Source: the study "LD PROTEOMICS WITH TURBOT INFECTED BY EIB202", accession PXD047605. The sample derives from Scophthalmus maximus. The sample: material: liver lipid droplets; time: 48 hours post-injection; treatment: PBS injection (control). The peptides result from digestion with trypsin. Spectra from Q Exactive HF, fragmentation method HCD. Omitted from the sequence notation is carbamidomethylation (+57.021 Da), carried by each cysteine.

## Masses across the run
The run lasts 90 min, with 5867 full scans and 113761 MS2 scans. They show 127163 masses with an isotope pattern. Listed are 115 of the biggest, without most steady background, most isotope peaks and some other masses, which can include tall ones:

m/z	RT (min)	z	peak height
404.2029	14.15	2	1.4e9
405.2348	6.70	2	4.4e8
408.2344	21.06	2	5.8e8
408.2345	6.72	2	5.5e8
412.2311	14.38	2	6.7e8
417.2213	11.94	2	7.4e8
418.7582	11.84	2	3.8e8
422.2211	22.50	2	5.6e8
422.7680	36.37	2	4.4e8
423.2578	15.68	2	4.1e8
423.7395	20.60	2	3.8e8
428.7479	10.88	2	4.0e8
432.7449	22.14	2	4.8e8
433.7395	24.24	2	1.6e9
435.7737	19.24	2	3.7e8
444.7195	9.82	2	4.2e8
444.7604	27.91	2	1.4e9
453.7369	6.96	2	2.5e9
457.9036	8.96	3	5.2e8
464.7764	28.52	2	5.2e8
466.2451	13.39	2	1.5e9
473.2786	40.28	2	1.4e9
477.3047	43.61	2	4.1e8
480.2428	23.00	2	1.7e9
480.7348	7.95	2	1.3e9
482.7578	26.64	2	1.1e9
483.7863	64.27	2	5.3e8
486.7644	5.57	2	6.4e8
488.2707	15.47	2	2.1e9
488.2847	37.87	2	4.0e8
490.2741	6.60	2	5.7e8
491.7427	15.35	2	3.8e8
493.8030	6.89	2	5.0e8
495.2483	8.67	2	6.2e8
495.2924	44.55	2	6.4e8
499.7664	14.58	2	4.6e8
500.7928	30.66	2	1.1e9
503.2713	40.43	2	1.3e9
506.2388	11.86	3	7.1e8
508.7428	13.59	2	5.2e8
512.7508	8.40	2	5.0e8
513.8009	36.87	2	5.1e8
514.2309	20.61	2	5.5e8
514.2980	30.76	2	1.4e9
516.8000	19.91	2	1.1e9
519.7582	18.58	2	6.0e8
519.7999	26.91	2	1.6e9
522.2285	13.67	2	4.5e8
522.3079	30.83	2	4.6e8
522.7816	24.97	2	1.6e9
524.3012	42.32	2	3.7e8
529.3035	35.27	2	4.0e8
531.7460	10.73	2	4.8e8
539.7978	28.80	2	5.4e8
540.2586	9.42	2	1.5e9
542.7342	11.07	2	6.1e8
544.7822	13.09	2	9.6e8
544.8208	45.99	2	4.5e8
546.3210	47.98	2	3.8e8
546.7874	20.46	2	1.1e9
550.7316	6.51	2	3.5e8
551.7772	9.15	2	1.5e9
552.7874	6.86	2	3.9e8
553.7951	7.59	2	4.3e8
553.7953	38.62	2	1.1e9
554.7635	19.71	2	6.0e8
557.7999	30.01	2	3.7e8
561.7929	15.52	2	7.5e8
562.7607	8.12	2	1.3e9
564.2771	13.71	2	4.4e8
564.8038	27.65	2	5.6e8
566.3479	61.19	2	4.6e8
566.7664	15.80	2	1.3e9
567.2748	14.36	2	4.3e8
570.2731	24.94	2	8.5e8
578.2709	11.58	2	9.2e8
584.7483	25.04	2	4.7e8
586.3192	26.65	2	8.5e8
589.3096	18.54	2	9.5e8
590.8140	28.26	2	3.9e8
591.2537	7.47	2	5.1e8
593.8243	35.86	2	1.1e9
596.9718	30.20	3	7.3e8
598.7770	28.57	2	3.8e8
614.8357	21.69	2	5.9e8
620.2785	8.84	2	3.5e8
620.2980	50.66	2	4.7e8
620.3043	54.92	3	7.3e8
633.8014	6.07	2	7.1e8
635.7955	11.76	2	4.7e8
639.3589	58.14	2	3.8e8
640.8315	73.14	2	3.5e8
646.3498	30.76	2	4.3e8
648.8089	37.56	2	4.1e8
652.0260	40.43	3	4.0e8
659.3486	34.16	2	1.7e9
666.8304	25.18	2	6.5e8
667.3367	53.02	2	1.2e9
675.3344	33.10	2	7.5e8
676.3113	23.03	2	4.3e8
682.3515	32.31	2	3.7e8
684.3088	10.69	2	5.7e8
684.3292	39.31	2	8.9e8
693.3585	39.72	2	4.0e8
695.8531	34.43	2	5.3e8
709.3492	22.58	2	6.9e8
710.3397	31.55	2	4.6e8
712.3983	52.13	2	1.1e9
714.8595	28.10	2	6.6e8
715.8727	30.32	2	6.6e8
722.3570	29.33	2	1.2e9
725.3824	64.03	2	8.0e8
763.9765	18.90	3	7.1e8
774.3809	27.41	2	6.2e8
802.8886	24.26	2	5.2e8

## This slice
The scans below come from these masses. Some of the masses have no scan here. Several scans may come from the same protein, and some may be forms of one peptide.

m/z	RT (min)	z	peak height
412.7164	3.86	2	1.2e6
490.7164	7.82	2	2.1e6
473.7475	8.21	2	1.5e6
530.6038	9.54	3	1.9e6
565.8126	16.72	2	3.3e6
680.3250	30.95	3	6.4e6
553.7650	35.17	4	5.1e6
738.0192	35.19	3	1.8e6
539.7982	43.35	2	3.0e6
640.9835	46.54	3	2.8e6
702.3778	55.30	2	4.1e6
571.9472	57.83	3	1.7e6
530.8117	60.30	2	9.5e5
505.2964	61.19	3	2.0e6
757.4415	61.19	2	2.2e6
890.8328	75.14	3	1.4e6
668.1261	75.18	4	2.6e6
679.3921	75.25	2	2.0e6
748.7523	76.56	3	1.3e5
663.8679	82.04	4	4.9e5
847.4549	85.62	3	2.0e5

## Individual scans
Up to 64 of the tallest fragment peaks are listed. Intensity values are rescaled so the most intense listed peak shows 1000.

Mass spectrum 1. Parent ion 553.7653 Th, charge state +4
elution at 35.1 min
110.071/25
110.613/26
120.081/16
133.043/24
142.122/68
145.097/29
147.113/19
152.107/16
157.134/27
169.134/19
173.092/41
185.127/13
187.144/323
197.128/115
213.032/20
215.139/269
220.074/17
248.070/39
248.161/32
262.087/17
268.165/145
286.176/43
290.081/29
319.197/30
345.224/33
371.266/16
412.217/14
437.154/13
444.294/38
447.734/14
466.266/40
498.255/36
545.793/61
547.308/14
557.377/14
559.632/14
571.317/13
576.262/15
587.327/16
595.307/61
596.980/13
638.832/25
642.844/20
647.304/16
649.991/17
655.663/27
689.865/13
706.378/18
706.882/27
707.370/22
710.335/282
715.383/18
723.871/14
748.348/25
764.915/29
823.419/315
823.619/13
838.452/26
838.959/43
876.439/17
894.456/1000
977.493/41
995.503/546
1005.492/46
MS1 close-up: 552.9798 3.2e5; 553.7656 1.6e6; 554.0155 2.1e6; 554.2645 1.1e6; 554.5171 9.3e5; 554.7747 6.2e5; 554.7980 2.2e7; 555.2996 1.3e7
Peak assignments: {"y3 +LGR": 345.224, "y4 +V": 444.294, "y5 +L": 557.377, "y10 2+": 587.327, "y12 2+ +QQ": 715.383, "y13 2+ +V": 764.915, "y14 2+ +F": 838.452, "y16 3+ +CE": 655.663, "b2 +SC": 248.070, "y11-NH3 2+": 642.844, "y12-H2O 2+": 706.378, "y12-NH3 2+": 706.882, "y15-NH3 2+": 894.456, "a2": 220.074, "imm(H)": 110.071, "imm(F)": 120.081, "imm(C(cam))": 133.043, "y14 2+ isotope": 838.959}
Interpretation: SCCEFVQQHLDHNLVLGR, strong

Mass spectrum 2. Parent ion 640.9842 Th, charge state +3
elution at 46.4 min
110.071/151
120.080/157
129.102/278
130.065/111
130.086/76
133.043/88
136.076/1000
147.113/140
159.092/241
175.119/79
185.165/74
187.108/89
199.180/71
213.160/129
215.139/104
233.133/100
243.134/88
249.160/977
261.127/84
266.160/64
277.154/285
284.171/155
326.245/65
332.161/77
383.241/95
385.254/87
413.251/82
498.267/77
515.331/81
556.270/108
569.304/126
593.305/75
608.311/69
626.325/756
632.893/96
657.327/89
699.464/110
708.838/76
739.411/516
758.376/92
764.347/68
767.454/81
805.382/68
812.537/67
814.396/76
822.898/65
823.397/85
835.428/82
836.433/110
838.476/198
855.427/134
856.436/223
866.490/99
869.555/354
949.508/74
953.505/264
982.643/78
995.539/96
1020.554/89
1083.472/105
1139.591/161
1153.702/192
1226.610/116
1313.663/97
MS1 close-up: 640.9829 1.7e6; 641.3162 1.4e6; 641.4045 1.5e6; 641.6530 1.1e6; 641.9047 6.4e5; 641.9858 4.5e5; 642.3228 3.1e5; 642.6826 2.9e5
Peak assignments: {"y1 +K": 147.113, "y2 +H": 284.171, "y3 +V": 383.241, "y4 +D": 498.267, "y5 +A": 569.304, "y6 +G": 626.325, "y7 +L": 739.411, "y8 +V": 838.476, "y9 +D": 953.505, "y10 +W": 1139.591, "y11 +S": 1226.610, "y12 2+ +S": 657.327, "y14 2+ +TT": 758.376, "y15 2+ +E": 822.898, "b2 +YL": 277.154, "b9": 1083.472, "y1-H2O": 129.102, "y1-NH3": 130.086, "y2-H2O": 266.160, "y6-H2O": 608.311, "b7-H2O": 764.347, "a2": 249.160, "internal-VL-CO": 185.165, "internal-VL": 213.160, "internal-LE-CO": 215.139, "internal-LE": 243.134, "imm(H)": 110.071, "imm(Y)": 136.076, "imm(W)": 159.092, "y15 2+ isotope": 823.397}
Interpretation: YLETTSSWDVLGADVHK, very strong
Another precursor seems to contribute: KGNIGLALGIIGR (2+), giving y1 175.119, b4 413.251, y5 515.331, y8 812.537, y9 869.555, y10 982.643, y12 1153.702

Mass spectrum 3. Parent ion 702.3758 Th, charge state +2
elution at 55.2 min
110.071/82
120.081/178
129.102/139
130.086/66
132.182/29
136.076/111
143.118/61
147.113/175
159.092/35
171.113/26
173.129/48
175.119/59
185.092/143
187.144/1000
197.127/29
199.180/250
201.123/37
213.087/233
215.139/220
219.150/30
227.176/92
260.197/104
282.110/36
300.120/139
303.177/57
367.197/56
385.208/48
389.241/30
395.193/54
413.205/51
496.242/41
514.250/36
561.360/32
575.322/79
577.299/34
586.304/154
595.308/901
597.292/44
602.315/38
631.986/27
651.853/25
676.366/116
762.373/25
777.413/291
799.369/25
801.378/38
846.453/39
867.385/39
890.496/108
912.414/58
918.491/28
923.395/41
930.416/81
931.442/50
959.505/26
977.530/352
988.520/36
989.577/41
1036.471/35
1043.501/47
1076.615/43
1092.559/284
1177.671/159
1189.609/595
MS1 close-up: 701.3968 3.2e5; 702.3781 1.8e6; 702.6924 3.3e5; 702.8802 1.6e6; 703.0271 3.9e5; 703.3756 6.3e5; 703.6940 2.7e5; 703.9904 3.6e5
Peak assignments: {"y1 +K": 147.113, "y2 +I": 260.197, "y3 +E": 389.241, "y4 +W": 575.322, "y5 +T": 676.366, "y6 +T": 777.413, "y7 +L": 890.496, "y8 +S": 977.530, "y9 +D": 1092.559, "y10 +P": 1189.609, "y10 2+": 595.308, "y11 2+ +L": 651.853, "b2 +TL": 215.139, "b5 +PDS": 514.250, "y1-H2O": 129.102, "y1-NH3": 130.086, "y10-H2O 2+": 586.304, "b2-H2O": 197.127, "b5-H2O": 496.242, "a2": 187.144, "internal-SL-CO": 173.129, "internal-PD-CO": 185.092, "internal-SL": 201.123, "internal-PD": 213.087, "internal-PDS-H2O": 282.110, "internal-PDS": 300.120, "internal-LPDS": 413.205, "imm(W)": 159.092}
Interpretation: TLPDSLTTWEIK, very strong

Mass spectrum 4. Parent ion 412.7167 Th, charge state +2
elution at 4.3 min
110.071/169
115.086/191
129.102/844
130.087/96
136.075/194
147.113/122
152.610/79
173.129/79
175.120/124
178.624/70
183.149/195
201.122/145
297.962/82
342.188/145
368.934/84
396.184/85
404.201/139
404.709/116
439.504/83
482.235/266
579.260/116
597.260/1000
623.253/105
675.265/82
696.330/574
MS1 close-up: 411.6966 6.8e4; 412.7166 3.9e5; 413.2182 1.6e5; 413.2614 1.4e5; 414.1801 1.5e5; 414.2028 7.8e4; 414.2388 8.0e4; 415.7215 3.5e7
Peak assignments: {"y1 +R": 175.120, "y4 +SYG": 482.235, "y5 +D": 597.260, "y6 +V": 696.330, "y5-H2O": 579.260, "prec-NH3 2+": 404.201, "imm(Y)": 136.075}
Interpretation: KVDSYGR, very strong

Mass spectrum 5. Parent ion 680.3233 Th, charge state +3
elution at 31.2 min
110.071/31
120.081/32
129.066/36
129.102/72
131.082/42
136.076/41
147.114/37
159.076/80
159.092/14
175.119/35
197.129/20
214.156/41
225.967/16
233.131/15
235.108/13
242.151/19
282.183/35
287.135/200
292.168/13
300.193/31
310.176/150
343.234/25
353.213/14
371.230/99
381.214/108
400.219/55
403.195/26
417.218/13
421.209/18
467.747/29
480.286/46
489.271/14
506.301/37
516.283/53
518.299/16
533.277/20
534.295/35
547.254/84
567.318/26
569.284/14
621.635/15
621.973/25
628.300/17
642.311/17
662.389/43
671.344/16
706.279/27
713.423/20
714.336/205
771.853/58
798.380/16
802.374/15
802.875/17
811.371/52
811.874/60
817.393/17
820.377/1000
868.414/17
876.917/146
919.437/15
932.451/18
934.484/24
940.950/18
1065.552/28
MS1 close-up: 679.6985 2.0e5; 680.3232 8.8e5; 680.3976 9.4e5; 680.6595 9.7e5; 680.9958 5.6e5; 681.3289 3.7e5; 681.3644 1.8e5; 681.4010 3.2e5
Peak assignments: {"y1 +R": 175.119, "y8": 934.484, "y8 2+": 467.747, "y11 2+ +FSD": 642.311, "y13 2+ +GS": 714.336, "y14 2+ +D": 771.853, "y15 2+ +P": 820.377, "y16 2+ +L": 876.917, "y17 2+ +Q": 940.950, "b2 +SA": 159.076, "b3 +Q": 287.135, "b4 +L": 400.219, "y15-H2O 2+": 811.371, "y16-NH3 2+": 868.414, "a2": 131.082, "internal-QL-CO": 214.156, "internal-SF": 235.108, "internal-QL": 242.151, "imm(F)": 120.081, "y15-H2O 2+ isotope": 811.874}
Interpretation: SAQLPDGSFSDASSFRPNR, strong

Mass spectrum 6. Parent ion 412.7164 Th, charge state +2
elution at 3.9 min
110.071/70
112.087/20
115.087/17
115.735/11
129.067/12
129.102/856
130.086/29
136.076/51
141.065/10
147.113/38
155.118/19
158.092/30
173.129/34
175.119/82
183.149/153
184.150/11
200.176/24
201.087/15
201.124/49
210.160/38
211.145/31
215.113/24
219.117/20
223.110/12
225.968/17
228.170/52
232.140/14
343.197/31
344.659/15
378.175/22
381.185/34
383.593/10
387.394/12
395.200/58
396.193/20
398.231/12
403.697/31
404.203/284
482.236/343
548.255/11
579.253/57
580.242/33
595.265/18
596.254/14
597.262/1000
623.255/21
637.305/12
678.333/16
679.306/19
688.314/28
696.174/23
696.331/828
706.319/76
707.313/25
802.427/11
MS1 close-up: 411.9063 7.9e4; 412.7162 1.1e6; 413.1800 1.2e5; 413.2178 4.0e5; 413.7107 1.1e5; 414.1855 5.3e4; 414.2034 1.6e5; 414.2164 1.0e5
Same precursor as scan 4 and at about the same time. The peaks in common include that scan's y1, y4, y5 and y6.
Peak assignments: {"y1 +R": 175.119, "y2 +G": 232.140, "y3 +Y": 395.200, "y4 +S": 482.236, "y5 +D": 597.262, "y6 +V": 696.331, "b2 +KV": 228.170, "b3 +D": 343.197, "y1-NH3": 158.092, "y2-NH3": 215.113, "y3-NH3": 378.175, "y5-H2O": 579.253, "y6-NH3": 679.306, "b2-H2O": 210.160, "b2-NH3": 211.145, "a2": 200.176, "prec-NH3 2+": 404.203, "imm(R-NH3)": 112.087, "imm(Y)": 136.076}
Interpretation: KVDSYGR, very strong

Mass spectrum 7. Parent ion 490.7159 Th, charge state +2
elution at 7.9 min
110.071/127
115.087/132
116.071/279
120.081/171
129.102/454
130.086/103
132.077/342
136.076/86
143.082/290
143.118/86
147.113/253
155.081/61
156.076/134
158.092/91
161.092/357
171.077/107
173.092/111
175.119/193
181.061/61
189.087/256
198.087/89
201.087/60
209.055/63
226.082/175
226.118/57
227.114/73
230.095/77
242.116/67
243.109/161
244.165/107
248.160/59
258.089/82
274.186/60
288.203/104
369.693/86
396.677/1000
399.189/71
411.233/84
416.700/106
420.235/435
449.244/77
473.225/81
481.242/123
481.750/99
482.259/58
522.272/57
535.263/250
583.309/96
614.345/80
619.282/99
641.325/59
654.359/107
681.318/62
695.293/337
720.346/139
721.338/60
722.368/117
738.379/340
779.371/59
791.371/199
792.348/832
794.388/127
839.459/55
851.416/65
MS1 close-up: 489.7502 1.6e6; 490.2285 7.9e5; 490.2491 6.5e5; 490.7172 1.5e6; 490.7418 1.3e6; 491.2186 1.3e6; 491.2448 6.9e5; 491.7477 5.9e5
Peak assignments: {"y1 +R": 175.119, "y4 +SWS": 535.263, "y5 +C": 695.293, "y6 +P": 792.348, "y6 2+": 396.677, "b2 +ST": 189.087, "y1-NH3": 158.092, "b2-H2O": 171.077, "a2": 161.092}
Interpretation: STPCSWSR, strong

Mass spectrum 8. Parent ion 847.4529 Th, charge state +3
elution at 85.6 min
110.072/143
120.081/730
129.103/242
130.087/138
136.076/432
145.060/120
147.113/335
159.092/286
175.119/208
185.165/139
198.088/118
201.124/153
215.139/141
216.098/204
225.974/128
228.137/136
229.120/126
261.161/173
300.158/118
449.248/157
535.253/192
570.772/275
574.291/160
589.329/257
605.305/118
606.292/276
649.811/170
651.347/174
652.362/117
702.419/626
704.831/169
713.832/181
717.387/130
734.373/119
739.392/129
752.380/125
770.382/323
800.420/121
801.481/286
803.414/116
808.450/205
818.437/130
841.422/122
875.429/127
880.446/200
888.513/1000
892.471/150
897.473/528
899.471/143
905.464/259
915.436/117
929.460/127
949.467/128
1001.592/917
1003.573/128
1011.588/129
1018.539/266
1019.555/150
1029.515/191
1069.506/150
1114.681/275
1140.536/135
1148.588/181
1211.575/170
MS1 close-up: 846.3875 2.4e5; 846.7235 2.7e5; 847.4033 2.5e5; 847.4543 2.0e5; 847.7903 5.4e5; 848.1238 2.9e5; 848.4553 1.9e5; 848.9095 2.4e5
Peak assignments: {"y1 +R": 175.119, "y5": 589.329, "y6 +L": 702.419, "y7 +V": 801.481, "y8 +S": 888.513, "y9 +L": 1001.592, "y10 +L": 1114.681, "b6": 651.347, "b10": 1069.506, "b10 2+": 535.253, "b11 +A": 1140.536, "b11 2+": 570.772, "b12 +A": 1211.575, "b12 2+": 606.292, "b13 2+ +S": 649.811, "b14 2+ +Q": 713.832, "b15 2+ +L": 770.382, "b14-H2O 2+": 704.831, "internal-SQ-H2O": 198.088, "internal-LS": 201.124, "internal-LT": 215.139, "internal-SQ": 216.098, "imm(H)": 110.072}
Interpretation: ALTLHDPSSM[Oxidation]AASQLLSVLETLAR, strong

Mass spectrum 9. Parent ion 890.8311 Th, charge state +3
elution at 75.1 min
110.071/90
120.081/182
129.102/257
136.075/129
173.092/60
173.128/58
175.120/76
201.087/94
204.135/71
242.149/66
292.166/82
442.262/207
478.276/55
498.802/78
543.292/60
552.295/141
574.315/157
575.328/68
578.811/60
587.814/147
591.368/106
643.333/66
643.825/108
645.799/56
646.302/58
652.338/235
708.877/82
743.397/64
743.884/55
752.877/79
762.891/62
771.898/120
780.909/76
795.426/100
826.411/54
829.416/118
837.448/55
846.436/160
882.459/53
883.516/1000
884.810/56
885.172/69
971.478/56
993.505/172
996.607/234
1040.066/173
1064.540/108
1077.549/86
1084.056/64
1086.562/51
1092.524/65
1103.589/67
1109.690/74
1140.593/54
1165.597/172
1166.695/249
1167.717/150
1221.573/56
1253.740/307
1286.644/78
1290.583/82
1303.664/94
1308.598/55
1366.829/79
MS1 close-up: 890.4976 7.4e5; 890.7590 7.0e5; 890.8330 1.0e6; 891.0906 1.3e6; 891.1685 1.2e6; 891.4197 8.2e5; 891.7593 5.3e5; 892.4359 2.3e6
Peak assignments: {"y1 +R": 175.120, "y4 +HVY": 574.315, "y7 +PLV": 883.516, "y7 2+": 442.262, "y8 +L": 996.607, "y8 2+": 498.802, "y9 +L": 1109.690, "y10 +G": 1166.695, "y11 +S": 1253.740, "y12 +L": 1366.829, "y20 2+": 1040.066, "b2 +QL": 242.149, "b4 +VH": 478.276, "b5 +L": 591.368, "b11": 1103.589, "b11 2+": 552.295, "b12 2+ +A": 587.814, "b13 +E": 1303.664, "b13 2+": 652.338, "b14 2+ +L": 708.877, "b16 2+ +SG": 780.909, "b17 2+ +L": 837.448, "b11-NH3": 1086.562, "b11-H2O 2+": 543.292, "b12-H2O 2+": 578.811, "b13-NH3": 1286.644, "b13-H2O 2+": 643.333, "b13-NH3 2+": 643.825, "b15-H2O 2+": 743.397, "b15-NH3 2+": 743.884, "b16-H2O 2+": 771.898, "prec-NH3 3+": 884.810, "internal-AE-CO": 173.092, "internal-AE": 201.087, "imm(H)": 110.071, "imm(Y)": 136.075}
Interpretation: QLVHLPAGSAEAELSGLLPLVHVYR via the M+1 peak, very strong

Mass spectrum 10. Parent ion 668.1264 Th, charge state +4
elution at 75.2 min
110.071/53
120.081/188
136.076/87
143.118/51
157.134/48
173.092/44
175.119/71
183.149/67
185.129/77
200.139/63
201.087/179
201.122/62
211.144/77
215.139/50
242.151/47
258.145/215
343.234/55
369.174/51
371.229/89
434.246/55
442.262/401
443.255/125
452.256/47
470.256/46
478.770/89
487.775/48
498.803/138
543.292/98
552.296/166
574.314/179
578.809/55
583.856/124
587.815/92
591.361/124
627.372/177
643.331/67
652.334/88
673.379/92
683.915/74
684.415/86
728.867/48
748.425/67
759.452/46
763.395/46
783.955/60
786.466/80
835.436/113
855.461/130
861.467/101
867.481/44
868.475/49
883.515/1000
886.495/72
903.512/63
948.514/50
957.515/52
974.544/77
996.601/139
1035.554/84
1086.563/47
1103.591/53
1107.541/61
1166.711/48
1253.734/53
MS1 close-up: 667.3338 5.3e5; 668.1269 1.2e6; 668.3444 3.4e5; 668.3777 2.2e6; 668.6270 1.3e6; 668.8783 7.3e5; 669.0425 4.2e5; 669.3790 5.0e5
Peak assignments: {"y1 +R": 175.119, "y4 +HVY": 574.314, "y5 +V": 673.379, "y6 +L": 786.466, "y7 +P": 883.515, "y7 2+": 442.262, "y8 +L": 996.601, "y8 2+": 498.803, "y10 +GL": 1166.711, "y10 2+": 583.856, "y11 +S": 1253.734, "y11 2+": 627.372, "y12 2+ +L": 683.915, "y14 2+ +AE": 783.955, "b2 +QL": 242.151, "b5 +VHL": 591.361, "b7 +PA": 759.452, "b9 +GS": 903.512, "b9 2+": 452.256, "b10 +A": 974.544, "b10 2+": 487.775, "b11 +E": 1103.591, "b11 2+": 552.296, "b12 2+ +A": 587.815, "b13 2+ +E": 652.334, "b9-H2O 2+": 443.255, "b10-NH3": 957.515, "b10-H2O 2+": 478.770, "b11-NH3": 1086.563, "b11-H2O 2+": 543.292, "b12-H2O 2+": 578.809, "b13-H2O 2+": 643.331, "internal-AE-CO": 173.092, "internal-LP-CO": 183.149, "internal-AE": 201.087, "internal-LS": 201.122, "internal-LP": 211.144, "internal-LSG": 258.145, "internal-LSGL": 371.229, "imm(H)": 110.071, "imm(Y)": 136.076, "y12 2+ isotope": 684.415}
Interpretation: QLVHLPAGSAEAELSGLLPLVHVYR, very strong

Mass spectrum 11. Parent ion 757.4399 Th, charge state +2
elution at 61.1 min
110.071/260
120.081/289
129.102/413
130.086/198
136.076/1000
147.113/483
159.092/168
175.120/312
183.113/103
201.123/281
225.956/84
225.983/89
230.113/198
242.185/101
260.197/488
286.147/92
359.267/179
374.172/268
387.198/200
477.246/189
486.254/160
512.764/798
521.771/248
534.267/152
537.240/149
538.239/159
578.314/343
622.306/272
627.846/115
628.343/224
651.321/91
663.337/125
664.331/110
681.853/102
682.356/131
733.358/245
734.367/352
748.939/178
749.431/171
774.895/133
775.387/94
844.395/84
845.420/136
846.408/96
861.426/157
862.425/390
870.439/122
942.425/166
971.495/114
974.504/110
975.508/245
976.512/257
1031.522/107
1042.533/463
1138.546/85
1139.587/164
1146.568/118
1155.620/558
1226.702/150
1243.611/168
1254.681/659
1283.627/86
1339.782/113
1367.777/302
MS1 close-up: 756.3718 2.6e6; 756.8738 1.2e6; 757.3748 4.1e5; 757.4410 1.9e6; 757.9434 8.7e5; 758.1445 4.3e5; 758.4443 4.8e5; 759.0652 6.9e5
Peak assignments: {"y1 +K": 147.113, "y2 +L": 260.197, "y3 +V": 359.267, "b2 +RE": 286.147, "b7": 870.439, "b8 +T": 971.495, "b8 2+": 486.254, "b9 +A": 1042.533, "b9 2+": 521.771, "b10 +L": 1155.620, "b10 2+": 578.314, "b11 +V": 1254.681, "b11 2+": 627.846, "b12 +L": 1367.777, "y1-H2O": 129.102, "y1-NH3": 130.086, "y2-H2O": 242.185, "b8-H2O 2+": 477.246, "b9-H2O 2+": 512.764, "a12": 1339.782, "imm(W)": 159.092}
Interpretation: REPSTWLTALVLK, very strong

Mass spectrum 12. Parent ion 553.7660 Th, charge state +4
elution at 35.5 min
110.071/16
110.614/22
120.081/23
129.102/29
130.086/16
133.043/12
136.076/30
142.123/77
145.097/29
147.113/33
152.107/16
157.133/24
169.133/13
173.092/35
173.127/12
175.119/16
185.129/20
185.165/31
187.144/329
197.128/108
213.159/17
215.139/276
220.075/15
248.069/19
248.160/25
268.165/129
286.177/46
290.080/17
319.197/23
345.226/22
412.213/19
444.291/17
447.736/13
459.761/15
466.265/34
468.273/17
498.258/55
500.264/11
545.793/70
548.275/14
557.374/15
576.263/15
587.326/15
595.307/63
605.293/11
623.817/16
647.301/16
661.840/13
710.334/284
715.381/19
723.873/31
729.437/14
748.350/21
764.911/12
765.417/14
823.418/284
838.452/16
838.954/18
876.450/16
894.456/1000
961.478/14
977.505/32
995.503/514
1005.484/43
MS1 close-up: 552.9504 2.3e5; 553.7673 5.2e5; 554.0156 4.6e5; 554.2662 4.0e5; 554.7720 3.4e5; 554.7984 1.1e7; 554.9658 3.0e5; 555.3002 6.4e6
Same precursor as scan 1 and at about the same time. The peaks in common include scan 1's b2, y3, y4, y5, y10 2+, y12 2+, y13 2+ and y14 2+.
Peak assignments: {"y1 +R": 175.119, "y3 +LG": 345.226, "y4 +V": 444.291, "y5 +L": 557.374, "y10 2+": 587.326, "y12 2+ +QQ": 715.381, "y13 2+ +V": 764.911, "y14 2+ +F": 838.452, "b2 +SC": 248.069, "y15-NH3 2+": 894.456, "a2": 220.075, "imm(H)": 110.071, "imm(F)": 120.081, "imm(C(cam))": 133.043, "y13 2+ isotope": 765.417, "y14 2+ isotope": 838.954}
Interpretation: SCCEFVQQHLDHNLVLGR, very strong

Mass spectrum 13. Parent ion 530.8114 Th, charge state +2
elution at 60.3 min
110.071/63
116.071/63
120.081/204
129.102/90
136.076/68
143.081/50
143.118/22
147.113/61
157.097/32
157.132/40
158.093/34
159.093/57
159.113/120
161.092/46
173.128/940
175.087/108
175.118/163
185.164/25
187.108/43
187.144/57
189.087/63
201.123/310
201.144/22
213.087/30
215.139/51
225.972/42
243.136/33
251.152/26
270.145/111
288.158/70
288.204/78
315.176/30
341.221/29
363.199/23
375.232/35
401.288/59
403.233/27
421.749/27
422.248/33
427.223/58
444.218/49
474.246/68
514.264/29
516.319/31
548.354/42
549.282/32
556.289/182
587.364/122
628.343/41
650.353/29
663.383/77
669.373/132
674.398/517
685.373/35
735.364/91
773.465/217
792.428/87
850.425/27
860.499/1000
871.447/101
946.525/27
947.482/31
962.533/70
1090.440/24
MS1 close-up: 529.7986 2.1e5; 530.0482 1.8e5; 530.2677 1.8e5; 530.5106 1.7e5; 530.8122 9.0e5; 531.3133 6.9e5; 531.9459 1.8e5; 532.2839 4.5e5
Peak assignments: {"y1 +R": 175.118, "y2 +I": 288.204, "y3 +L": 401.288, "y4 +W": 587.364, "y5 +S": 674.398, "y6 +V": 773.465, "y7 +S": 860.499, "b2 +SL": 201.123, "b3 +S": 288.158, "y1-NH3": 158.093, "y7-H2O 2+": 421.749, "b3-H2O": 270.145, "a2": 173.128, "internal-SV-CO": 159.113, "internal-SV": 187.108, "imm(W)": 159.093}
Interpretation: SLSVSWLIR, very strong

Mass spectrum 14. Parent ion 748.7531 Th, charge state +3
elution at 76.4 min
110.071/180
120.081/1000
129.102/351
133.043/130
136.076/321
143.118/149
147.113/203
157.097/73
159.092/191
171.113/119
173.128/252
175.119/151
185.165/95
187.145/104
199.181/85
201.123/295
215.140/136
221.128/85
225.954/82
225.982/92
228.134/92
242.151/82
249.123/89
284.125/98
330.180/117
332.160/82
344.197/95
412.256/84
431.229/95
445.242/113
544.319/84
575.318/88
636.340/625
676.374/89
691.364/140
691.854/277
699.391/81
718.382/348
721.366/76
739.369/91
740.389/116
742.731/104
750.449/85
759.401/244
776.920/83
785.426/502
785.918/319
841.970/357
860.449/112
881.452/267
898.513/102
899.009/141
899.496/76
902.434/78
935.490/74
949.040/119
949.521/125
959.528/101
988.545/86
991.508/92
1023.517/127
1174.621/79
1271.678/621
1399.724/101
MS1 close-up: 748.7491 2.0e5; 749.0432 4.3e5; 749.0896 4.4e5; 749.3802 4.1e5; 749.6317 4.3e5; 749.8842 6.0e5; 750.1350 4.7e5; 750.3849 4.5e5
Peak assignments: {"y1 +R": 175.119, "y6": 750.449, "y8 +HT": 988.545, "y10 +GE": 1174.621, "y11 +P": 1271.678, "y11 2+": 636.340, "y12 +Q": 1399.724, "y14 2+ +GL": 785.426, "y15 2+ +L": 841.970, "y16 2+ +L": 898.513, "y17 2+ +T": 949.040, "b2 +VT": 201.123, "y12-H2O 2+": 691.364, "y12-NH3 2+": 691.854, "y14-NH3 2+": 776.920, "b3-H2O": 330.180, "b4-H2O": 431.229, "b5-H2O": 544.319, "a2": 173.128, "internal-LG-CO": 143.118, "internal-LG": 171.113, "internal-TL-CO": 187.145, "internal-TL": 215.140, "internal-TF-CO": 221.128, "internal-LQ": 242.151, "internal-TF": 249.123, "internal-PGE": 284.125, "internal-LGLQ": 412.256, "imm(H)": 110.071, "imm(F)": 120.081, "y16 2+ isotope": 899.009}
Interpretation: VTFTLLGLQPGEHTLTFTLR, very strong

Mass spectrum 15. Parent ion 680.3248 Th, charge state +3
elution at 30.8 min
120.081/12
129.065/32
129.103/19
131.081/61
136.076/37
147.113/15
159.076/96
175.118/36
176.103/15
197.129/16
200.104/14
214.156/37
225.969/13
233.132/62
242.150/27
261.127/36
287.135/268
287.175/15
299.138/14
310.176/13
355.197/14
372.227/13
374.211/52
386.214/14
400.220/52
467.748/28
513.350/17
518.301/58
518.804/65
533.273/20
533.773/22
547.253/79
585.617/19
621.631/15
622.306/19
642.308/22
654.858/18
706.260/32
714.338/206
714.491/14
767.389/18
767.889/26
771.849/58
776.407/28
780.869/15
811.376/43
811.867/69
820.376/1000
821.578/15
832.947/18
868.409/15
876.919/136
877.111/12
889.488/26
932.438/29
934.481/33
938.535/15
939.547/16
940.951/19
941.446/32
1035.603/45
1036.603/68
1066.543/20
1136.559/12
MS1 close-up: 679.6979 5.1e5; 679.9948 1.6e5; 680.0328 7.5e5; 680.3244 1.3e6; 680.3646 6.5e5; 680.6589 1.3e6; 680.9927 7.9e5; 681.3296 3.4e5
The same precursor as scan 5 and at about the same time. The peaks in common include that scan's y8, y8 2+, y11 2+, y13 2+, y14 2+, y15 2+, y16 2+ and y17 2+.
Peak assignments: {"y1 +R": 175.118, "y3 +PN": 386.214, "y6 +SFR": 776.407, "y8 +AS": 934.481, "y8 2+": 467.748, "y10 +SD": 1136.559, "y11 2+ +F": 642.308, "y13 2+ +GS": 714.338, "y14 2+ +D": 771.849, "y15 2+ +P": 820.376, "y16 2+ +L": 876.919, "y17 2+ +Q": 940.951, "b2 +SA": 159.076, "b3 +Q": 287.135, "b4 +L": 400.220, "y15-H2O 2+": 811.376, "y15-NH3 2+": 811.867, "y16-NH3 2+": 868.409, "y17-NH3 2+": 932.438, "a2": 131.081, "a4": 372.227, "internal-AQ": 200.104, "internal-QL-CO": 214.156, "internal-QL": 242.150, "imm(F)": 120.081, "y17 2+ isotope": 941.446}
Interpretation: SAQLPDGSFSDASSFRPNR, very strong

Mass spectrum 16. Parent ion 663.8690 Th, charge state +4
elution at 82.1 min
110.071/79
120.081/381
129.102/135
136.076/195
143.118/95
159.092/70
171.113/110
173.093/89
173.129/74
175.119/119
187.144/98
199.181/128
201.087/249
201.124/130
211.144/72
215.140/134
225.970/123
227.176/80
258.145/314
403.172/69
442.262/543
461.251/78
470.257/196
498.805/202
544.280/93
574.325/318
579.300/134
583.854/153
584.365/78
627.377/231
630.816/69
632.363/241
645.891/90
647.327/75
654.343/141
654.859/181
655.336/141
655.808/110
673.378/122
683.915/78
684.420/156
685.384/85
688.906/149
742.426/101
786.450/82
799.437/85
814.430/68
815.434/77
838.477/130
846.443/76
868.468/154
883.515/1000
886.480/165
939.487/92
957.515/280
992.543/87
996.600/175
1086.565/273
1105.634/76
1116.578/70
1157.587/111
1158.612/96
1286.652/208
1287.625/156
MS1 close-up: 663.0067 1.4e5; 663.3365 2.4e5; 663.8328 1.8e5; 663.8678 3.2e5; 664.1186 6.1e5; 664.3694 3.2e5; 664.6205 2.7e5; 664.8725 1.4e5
Against scan 10, this peptide measures about 17.03 Da lighter. Recurring here: that scan's y5, y7, y7 2+, y8, y8 2+, y10 2+, y11 2+ and y12 2+. Moved by the same mass, divided by the ion's charge: scan 10's b7 to 742.426, b9 to 886.480, b10 to 957.515, b11 to 1086.565, b12 2+ to 579.300.
Peak assignments: {"y1 +R": 175.119, "y5": 673.378, "y7 +PL": 883.515, "y7 2+": 442.262, "y8 +L": 996.600, "y8 2+": 498.805, "y10 2+ +GL": 583.854, "y11 2+ +S": 627.377, "y12 2+ +L": 683.915, "b4": 461.251, "b7 +LPA": 742.426, "b8 +G": 799.437, "b9 +S": 886.480, "b10 +A": 957.515, "b11 +E": 1086.565, "b12 +A": 1157.587, "b12 2+": 579.300, "b13 +E": 1286.652, "b9-H2O": 868.468, "b10-H2O 2+": 470.257, "internal-GL-CO": 143.118, "internal-GL": 171.113, "internal-AE-CO": 173.093, "internal-LS-CO": 173.129, "internal-LL-CO": 199.181, "internal-AE": 201.087, "internal-LS": 201.124, "internal-LP": 211.144, "internal-LL": 227.176, "internal-LSG": 258.145, "imm(H)": 110.071, "imm(Y)": 136.076}
Interpretation: [Gln->pyro-Glu]-QLVHLPAGSAEAELSGLLPLVHVYR, very strong

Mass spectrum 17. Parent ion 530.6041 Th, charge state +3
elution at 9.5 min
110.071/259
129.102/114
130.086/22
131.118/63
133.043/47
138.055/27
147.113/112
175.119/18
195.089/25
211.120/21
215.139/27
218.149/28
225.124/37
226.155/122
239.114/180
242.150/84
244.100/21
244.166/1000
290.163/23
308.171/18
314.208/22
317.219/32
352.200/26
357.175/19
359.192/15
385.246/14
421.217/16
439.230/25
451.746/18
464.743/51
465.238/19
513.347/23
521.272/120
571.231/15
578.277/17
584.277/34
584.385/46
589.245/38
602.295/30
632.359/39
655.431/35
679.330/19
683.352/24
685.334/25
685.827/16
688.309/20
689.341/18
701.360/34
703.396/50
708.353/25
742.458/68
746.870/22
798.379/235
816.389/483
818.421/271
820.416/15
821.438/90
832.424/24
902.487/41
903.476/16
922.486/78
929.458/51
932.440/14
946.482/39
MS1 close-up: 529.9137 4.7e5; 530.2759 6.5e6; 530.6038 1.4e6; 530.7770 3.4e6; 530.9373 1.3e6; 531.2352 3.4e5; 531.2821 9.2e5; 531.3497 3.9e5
Peak assignments: {"y1 +K": 147.113, "y2 +P": 244.166, "y4 +IR": 513.347, "y5 +A": 584.385, "y6 +A": 655.431, "y7 +S": 742.458, "y8 +C": 902.487, "y8 2+": 451.746, "y14 2+": 746.870, "b6": 589.245, "b7 +V": 688.309, "y1-H2O": 129.102, "y1-NH3": 130.086, "y2-H2O": 226.155, "b6-H2O": 571.231, "imm(C(cam))": 133.043}
Interpretation: PSTSSEVCSAAIRPK, very strong

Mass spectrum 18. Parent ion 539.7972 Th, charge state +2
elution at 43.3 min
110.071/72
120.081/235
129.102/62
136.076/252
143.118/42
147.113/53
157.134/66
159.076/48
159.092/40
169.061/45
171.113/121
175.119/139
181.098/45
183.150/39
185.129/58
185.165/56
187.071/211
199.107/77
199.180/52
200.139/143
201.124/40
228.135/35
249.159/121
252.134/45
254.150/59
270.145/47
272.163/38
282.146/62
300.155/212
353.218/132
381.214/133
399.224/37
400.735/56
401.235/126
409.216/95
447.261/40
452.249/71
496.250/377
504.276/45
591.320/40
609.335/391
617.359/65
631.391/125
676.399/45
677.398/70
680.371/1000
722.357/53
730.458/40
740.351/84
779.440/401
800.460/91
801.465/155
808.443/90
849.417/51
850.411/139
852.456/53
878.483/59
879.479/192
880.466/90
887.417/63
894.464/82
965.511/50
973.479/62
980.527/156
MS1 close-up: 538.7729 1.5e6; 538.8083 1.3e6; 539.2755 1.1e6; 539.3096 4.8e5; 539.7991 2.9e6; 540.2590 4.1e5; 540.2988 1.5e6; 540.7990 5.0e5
Peak assignments: {"y1 +R": 175.119, "y3 +SF": 409.216, "y4 +S": 496.250, "y5 +I": 609.335, "y6 +A": 680.371, "y7 +V": 779.440, "b2 +EG": 187.071, "b3 +L": 300.155, "b4 +V": 399.224, "y5-H2O": 591.320, "b2-H2O": 169.061, "b3-H2O": 282.146, "b4-H2O": 381.214, "b5-H2O": 452.249, "a2": 159.076, "a3": 272.163, "internal-GL-CO": 143.118, "internal-GL": 171.113, "internal-IS": 201.124, "imm(F)": 120.081}
Interpretation: EGLVAISSFR, very strong
Another precursor seems to contribute: LANYLETVR (2+), giving b2 185.129, y4 504.276, y5 617.359, y7 894.464, y8 965.511

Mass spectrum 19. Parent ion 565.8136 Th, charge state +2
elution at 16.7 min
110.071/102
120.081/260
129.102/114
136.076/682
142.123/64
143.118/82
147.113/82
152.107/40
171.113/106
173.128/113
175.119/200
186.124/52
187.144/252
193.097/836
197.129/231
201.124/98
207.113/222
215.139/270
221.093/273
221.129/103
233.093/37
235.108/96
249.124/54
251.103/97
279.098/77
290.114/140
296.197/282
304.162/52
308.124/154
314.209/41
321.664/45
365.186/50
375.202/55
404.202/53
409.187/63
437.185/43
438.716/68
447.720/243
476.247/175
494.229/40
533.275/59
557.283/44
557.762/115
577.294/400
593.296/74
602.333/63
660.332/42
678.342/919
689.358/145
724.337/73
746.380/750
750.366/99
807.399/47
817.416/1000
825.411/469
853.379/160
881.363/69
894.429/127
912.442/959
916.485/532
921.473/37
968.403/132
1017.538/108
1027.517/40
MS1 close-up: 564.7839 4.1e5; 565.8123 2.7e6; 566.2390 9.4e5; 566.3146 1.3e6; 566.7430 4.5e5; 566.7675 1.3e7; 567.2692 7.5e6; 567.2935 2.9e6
Peak assignments: {"y1 +R": 175.119, "y2 +E": 304.162, "y6": 689.358, "y7 +G": 746.380, "y8 +A": 817.416, "y9 +V": 916.485, "y10 +T": 1017.538, "b2 +LT": 215.139, "b3 +V": 314.209, "b2-H2O": 197.129, "b3-H2O": 296.197, "a2": 187.144}
Interpretation: LTVAGSNAIER, very strong
Another precursor seems to contribute: YDEMVESMK (2+), giving y1 147.113, b2 279.098, y3 365.186, y4 494.229, y5 593.296, y6 724.337, y7 853.379, y8 968.403

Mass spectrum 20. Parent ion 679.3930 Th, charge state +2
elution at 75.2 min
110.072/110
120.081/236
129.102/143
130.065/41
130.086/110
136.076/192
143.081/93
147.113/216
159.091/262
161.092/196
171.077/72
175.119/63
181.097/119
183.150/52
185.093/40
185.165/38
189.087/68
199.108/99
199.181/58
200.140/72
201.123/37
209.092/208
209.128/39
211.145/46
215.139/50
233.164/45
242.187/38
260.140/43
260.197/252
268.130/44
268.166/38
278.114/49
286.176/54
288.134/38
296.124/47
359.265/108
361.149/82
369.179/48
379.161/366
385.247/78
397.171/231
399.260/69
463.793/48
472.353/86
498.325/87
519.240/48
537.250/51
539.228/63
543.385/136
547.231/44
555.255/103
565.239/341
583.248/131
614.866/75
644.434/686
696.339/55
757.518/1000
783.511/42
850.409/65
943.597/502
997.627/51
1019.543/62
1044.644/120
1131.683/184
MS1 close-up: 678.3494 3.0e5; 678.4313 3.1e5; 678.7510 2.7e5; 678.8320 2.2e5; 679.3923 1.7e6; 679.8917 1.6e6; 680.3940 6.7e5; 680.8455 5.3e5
Against scan 11, this peptide measures about 156.09 Da lighter. Shared peaks include that scan's y1, y2 and y3.
Peak assignments: {"y1 +K": 147.113, "y2 +L": 260.197, "y3 +V": 359.265, "y4 +L": 472.353, "y5 +A": 543.385, "y6 +T": 644.434, "y7 +L": 757.518, "y8 +W": 943.597, "y9 +T": 1044.644, "y10 +S": 1131.683, "y11 2+ +P": 614.866, "y1-H2O": 129.102, "y1-NH3": 130.086, "y2-H2O": 242.187, "y8-NH3 2+": 463.793, "b2-H2O": 209.092, "b3-H2O": 296.124, "b4-H2O": 397.171, "b5-H2O": 583.248, "b6-H2O": 696.339, "a2": 199.108, "internal-ST-CO": 161.092, "internal-ST-H2O": 171.077, "internal-PS": 185.093, "internal-ST": 189.087, "internal-LT": 215.139, "internal-TW-CO": 260.140, "internal-LTA-H2O": 268.166, "internal-LTA": 286.176, "internal-TW": 288.134, "internal-TALV": 385.247, "internal-LTAL": 399.260, "imm(W)": 159.091}
Interpretation: EPSTWLTALVLK, very strong

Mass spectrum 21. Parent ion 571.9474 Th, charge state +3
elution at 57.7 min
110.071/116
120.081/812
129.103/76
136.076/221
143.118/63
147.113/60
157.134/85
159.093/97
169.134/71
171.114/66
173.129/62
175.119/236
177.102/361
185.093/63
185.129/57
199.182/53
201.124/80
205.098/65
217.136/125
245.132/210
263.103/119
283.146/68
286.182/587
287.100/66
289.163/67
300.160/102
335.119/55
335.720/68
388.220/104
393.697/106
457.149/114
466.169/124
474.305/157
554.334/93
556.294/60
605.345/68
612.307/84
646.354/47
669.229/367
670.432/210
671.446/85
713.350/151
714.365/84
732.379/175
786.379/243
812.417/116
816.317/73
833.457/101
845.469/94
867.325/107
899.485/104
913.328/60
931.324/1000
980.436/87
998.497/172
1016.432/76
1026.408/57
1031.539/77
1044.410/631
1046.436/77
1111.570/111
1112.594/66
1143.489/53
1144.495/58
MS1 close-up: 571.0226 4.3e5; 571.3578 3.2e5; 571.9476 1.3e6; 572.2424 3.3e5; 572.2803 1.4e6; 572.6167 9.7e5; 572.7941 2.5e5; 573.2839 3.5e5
Peak assignments: {"y1 +R": 175.119, "y4 +SLV": 474.305, "y5 2+ +P": 286.182, "y6 +V": 670.432, "y6 2+": 335.720, "b4": 457.149, "b6 +PD": 669.229, "b6 2+": 335.119, "b8 +FD": 931.324, "b8 2+": 466.169, "b9 +L": 1044.410, "b10 +V": 1143.489, "y5-NH3": 554.334, "b8-CH4SO": 867.325, "b8-H2O": 913.328, "b9-H2O": 1026.408, "internal-SL-CO": 173.129, "internal-PS": 185.093, "internal-SL": 201.124, "internal-DF": 263.103, "imm(H)": 110.071, "imm(F)": 120.081, "b10 isotope": 1144.495}
Interpretation: HDM[Oxidation]GPDFDLVPSLVR, very strong

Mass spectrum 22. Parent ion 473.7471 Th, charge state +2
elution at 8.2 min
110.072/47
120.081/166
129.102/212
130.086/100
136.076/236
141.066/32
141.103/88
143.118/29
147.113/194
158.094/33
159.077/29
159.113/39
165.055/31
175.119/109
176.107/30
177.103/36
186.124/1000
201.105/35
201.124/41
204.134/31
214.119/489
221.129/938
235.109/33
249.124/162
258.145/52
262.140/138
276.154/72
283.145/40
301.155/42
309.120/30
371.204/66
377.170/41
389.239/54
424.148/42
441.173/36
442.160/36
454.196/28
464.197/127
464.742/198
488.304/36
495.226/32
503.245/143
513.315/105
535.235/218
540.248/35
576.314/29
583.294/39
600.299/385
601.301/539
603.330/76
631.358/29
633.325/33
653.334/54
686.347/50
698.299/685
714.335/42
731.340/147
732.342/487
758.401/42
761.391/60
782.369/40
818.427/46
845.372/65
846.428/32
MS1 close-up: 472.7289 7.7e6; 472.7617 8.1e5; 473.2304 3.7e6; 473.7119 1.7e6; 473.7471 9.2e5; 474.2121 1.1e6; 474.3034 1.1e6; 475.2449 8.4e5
Peak assignments: {"y1 +K": 147.113, "y2 +E": 276.154, "y3 +L": 389.239, "y4 +V": 488.304, "y5 +D": 603.330, "y7 +GT": 761.391, "y8 +G": 818.427, "y1-H2O": 129.102, "y1-NH3": 130.086, "y2-H2O": 258.145, "b5-H2O": 441.173, "b5-NH3": 442.160, "b6-H2O": 540.248, "b7-H2O": 653.334, "b8-H2O": 782.369, "a2": 158.094, "prec-H2O 2+": 464.742}
Interpretation: QGGTDVLEK, strong

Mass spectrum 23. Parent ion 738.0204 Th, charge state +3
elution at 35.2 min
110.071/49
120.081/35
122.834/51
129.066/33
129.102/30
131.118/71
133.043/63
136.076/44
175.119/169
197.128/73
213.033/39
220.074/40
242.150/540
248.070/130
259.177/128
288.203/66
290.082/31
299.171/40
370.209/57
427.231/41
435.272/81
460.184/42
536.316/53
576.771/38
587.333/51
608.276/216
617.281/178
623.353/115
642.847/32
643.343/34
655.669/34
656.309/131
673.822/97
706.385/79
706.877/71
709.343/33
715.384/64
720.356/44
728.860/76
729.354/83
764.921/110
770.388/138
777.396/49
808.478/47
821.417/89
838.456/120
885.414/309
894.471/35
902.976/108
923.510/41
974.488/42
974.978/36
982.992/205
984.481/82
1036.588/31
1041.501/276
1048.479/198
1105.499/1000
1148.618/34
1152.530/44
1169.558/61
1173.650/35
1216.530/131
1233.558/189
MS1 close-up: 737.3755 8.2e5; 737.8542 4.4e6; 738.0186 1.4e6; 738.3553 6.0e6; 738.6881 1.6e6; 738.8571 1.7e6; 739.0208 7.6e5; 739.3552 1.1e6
Same neutral mass as scan 12, in a different charge state and at about the same time. Shared peaks include that scan's b2, y1, y10 2+, y12 2+, y13 2+ and y14 2+.
Peak assignments: {"y1 +R": 175.119, "y7": 808.478, "y8 +D": 923.510, "y9 +L": 1036.588, "y10 +H": 1173.650, "y10 2+": 587.333, "y12 2+ +QQ": 715.384, "y13 2+ +V": 764.921, "y14 2+ +F": 838.456, "y15 2+ +E": 902.976, "y16 2+ +C": 982.992, "b2 +SC": 248.070, "y11-NH3 2+": 642.847, "y12-H2O 2+": 706.385, "y12-NH3 2+": 706.877, "y15-NH3 2+": 894.471, "a2": 220.074, "imm(H)": 110.071, "imm(F)": 120.081, "imm(C(cam))": 133.043, "y11-NH3 2+ isotope": 643.343}
Interpretation: SCCEFVQQHLDHNLVLGR, very strong

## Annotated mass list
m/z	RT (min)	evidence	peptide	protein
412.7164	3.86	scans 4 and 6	KVDSYGR	Putative complement C5 (A0A2U9BVQ3)
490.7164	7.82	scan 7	STPCSWSR	Putative complement C5 (A0A2U9BVQ3)
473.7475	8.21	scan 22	QGGTDVLEK	Putative complement C5 (A0A2U9BVQ3)
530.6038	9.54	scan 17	PSTSSEVCSAAIRPK	Putative complement C5 (A0A2U9BVQ3)
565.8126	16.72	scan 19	LTVAGSNAIER	Putative complement C5 (A0A2U9BVQ3)
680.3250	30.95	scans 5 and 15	SAQLPDGSFSDASSFRPNR	Putative complement C5 (A0A2U9BVQ3)
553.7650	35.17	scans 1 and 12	SCCEFVQQHLDHNLVLGR	Putative complement C5 (A0A2U9BVQ3)
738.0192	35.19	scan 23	SCCEFVQQHLDHNLVLGR	Putative complement C5 (A0A2U9BVQ3)
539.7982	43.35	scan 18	EGLVAISSFR	Putative complement C5 (A0A2U9BVQ3)
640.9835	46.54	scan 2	YLETTSSWDVLGADVHK	Putative complement C5 (A0A2U9BVQ3)
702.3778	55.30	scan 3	TLPDSLTTWEIK	Putative complement C5 (A0A2U9BVQ3)
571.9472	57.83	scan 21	HDM[Oxidation]GPDFDLVPSLVR	Putative complement C5 (A0A2U9BVQ3)
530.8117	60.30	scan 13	SLSVSWLIR	Putative complement C5 (A0A2U9BVQ3)
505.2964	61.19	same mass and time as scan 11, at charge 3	REPSTWLTALVLK	Putative complement C5 (A0A2U9BVQ3)
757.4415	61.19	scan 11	REPSTWLTALVLK	Putative complement C5 (A0A2U9BVQ3)
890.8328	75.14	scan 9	QLVHLPAGSAEAELSGLLPLVHVYR via the M+1 peak	Putative complement C5 (A0A2U9BVQ3)
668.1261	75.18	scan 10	QLVHLPAGSAEAELSGLLPLVHVYR	Putative complement C5 (A0A2U9BVQ3)
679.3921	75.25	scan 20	EPSTWLTALVLK	Putative complement C5 (A0A2U9BVQ3)
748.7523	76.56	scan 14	VTFTLLGLQPGEHTLTFTLR	Putative complement C5 (A0A2U9BVQ3)
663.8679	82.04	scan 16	[Gln->pyro-Glu]-QLVHLPAGSAEAELSGLLPLVHVYR	Putative complement C5 (A0A2U9BVQ3)
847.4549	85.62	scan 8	ALTLHDPSSM[Oxidation]AASQLLSVLETLAR	Putative complement C5 (A0A2U9BVQ3)

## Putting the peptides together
- Scans 1, 2, 3, 4, 5, 6, 7, 8, 9, 10, 11, 12, 13, 14, 15, 16, 17, 18, 19, 20, 21, 22 and 23: 17 peptides of Putative complement C5 (SMAX5B_015239, A0A2U9BVQ3). These scans cover residues 896-910, 921-927, 965-997, 1021-1032, 1113-1120, 1129-1148, 1151-1159, 1233-1274, 1285-1294, 1306-1318, 1335-1373 and 1431-1454 of its 2529 residues.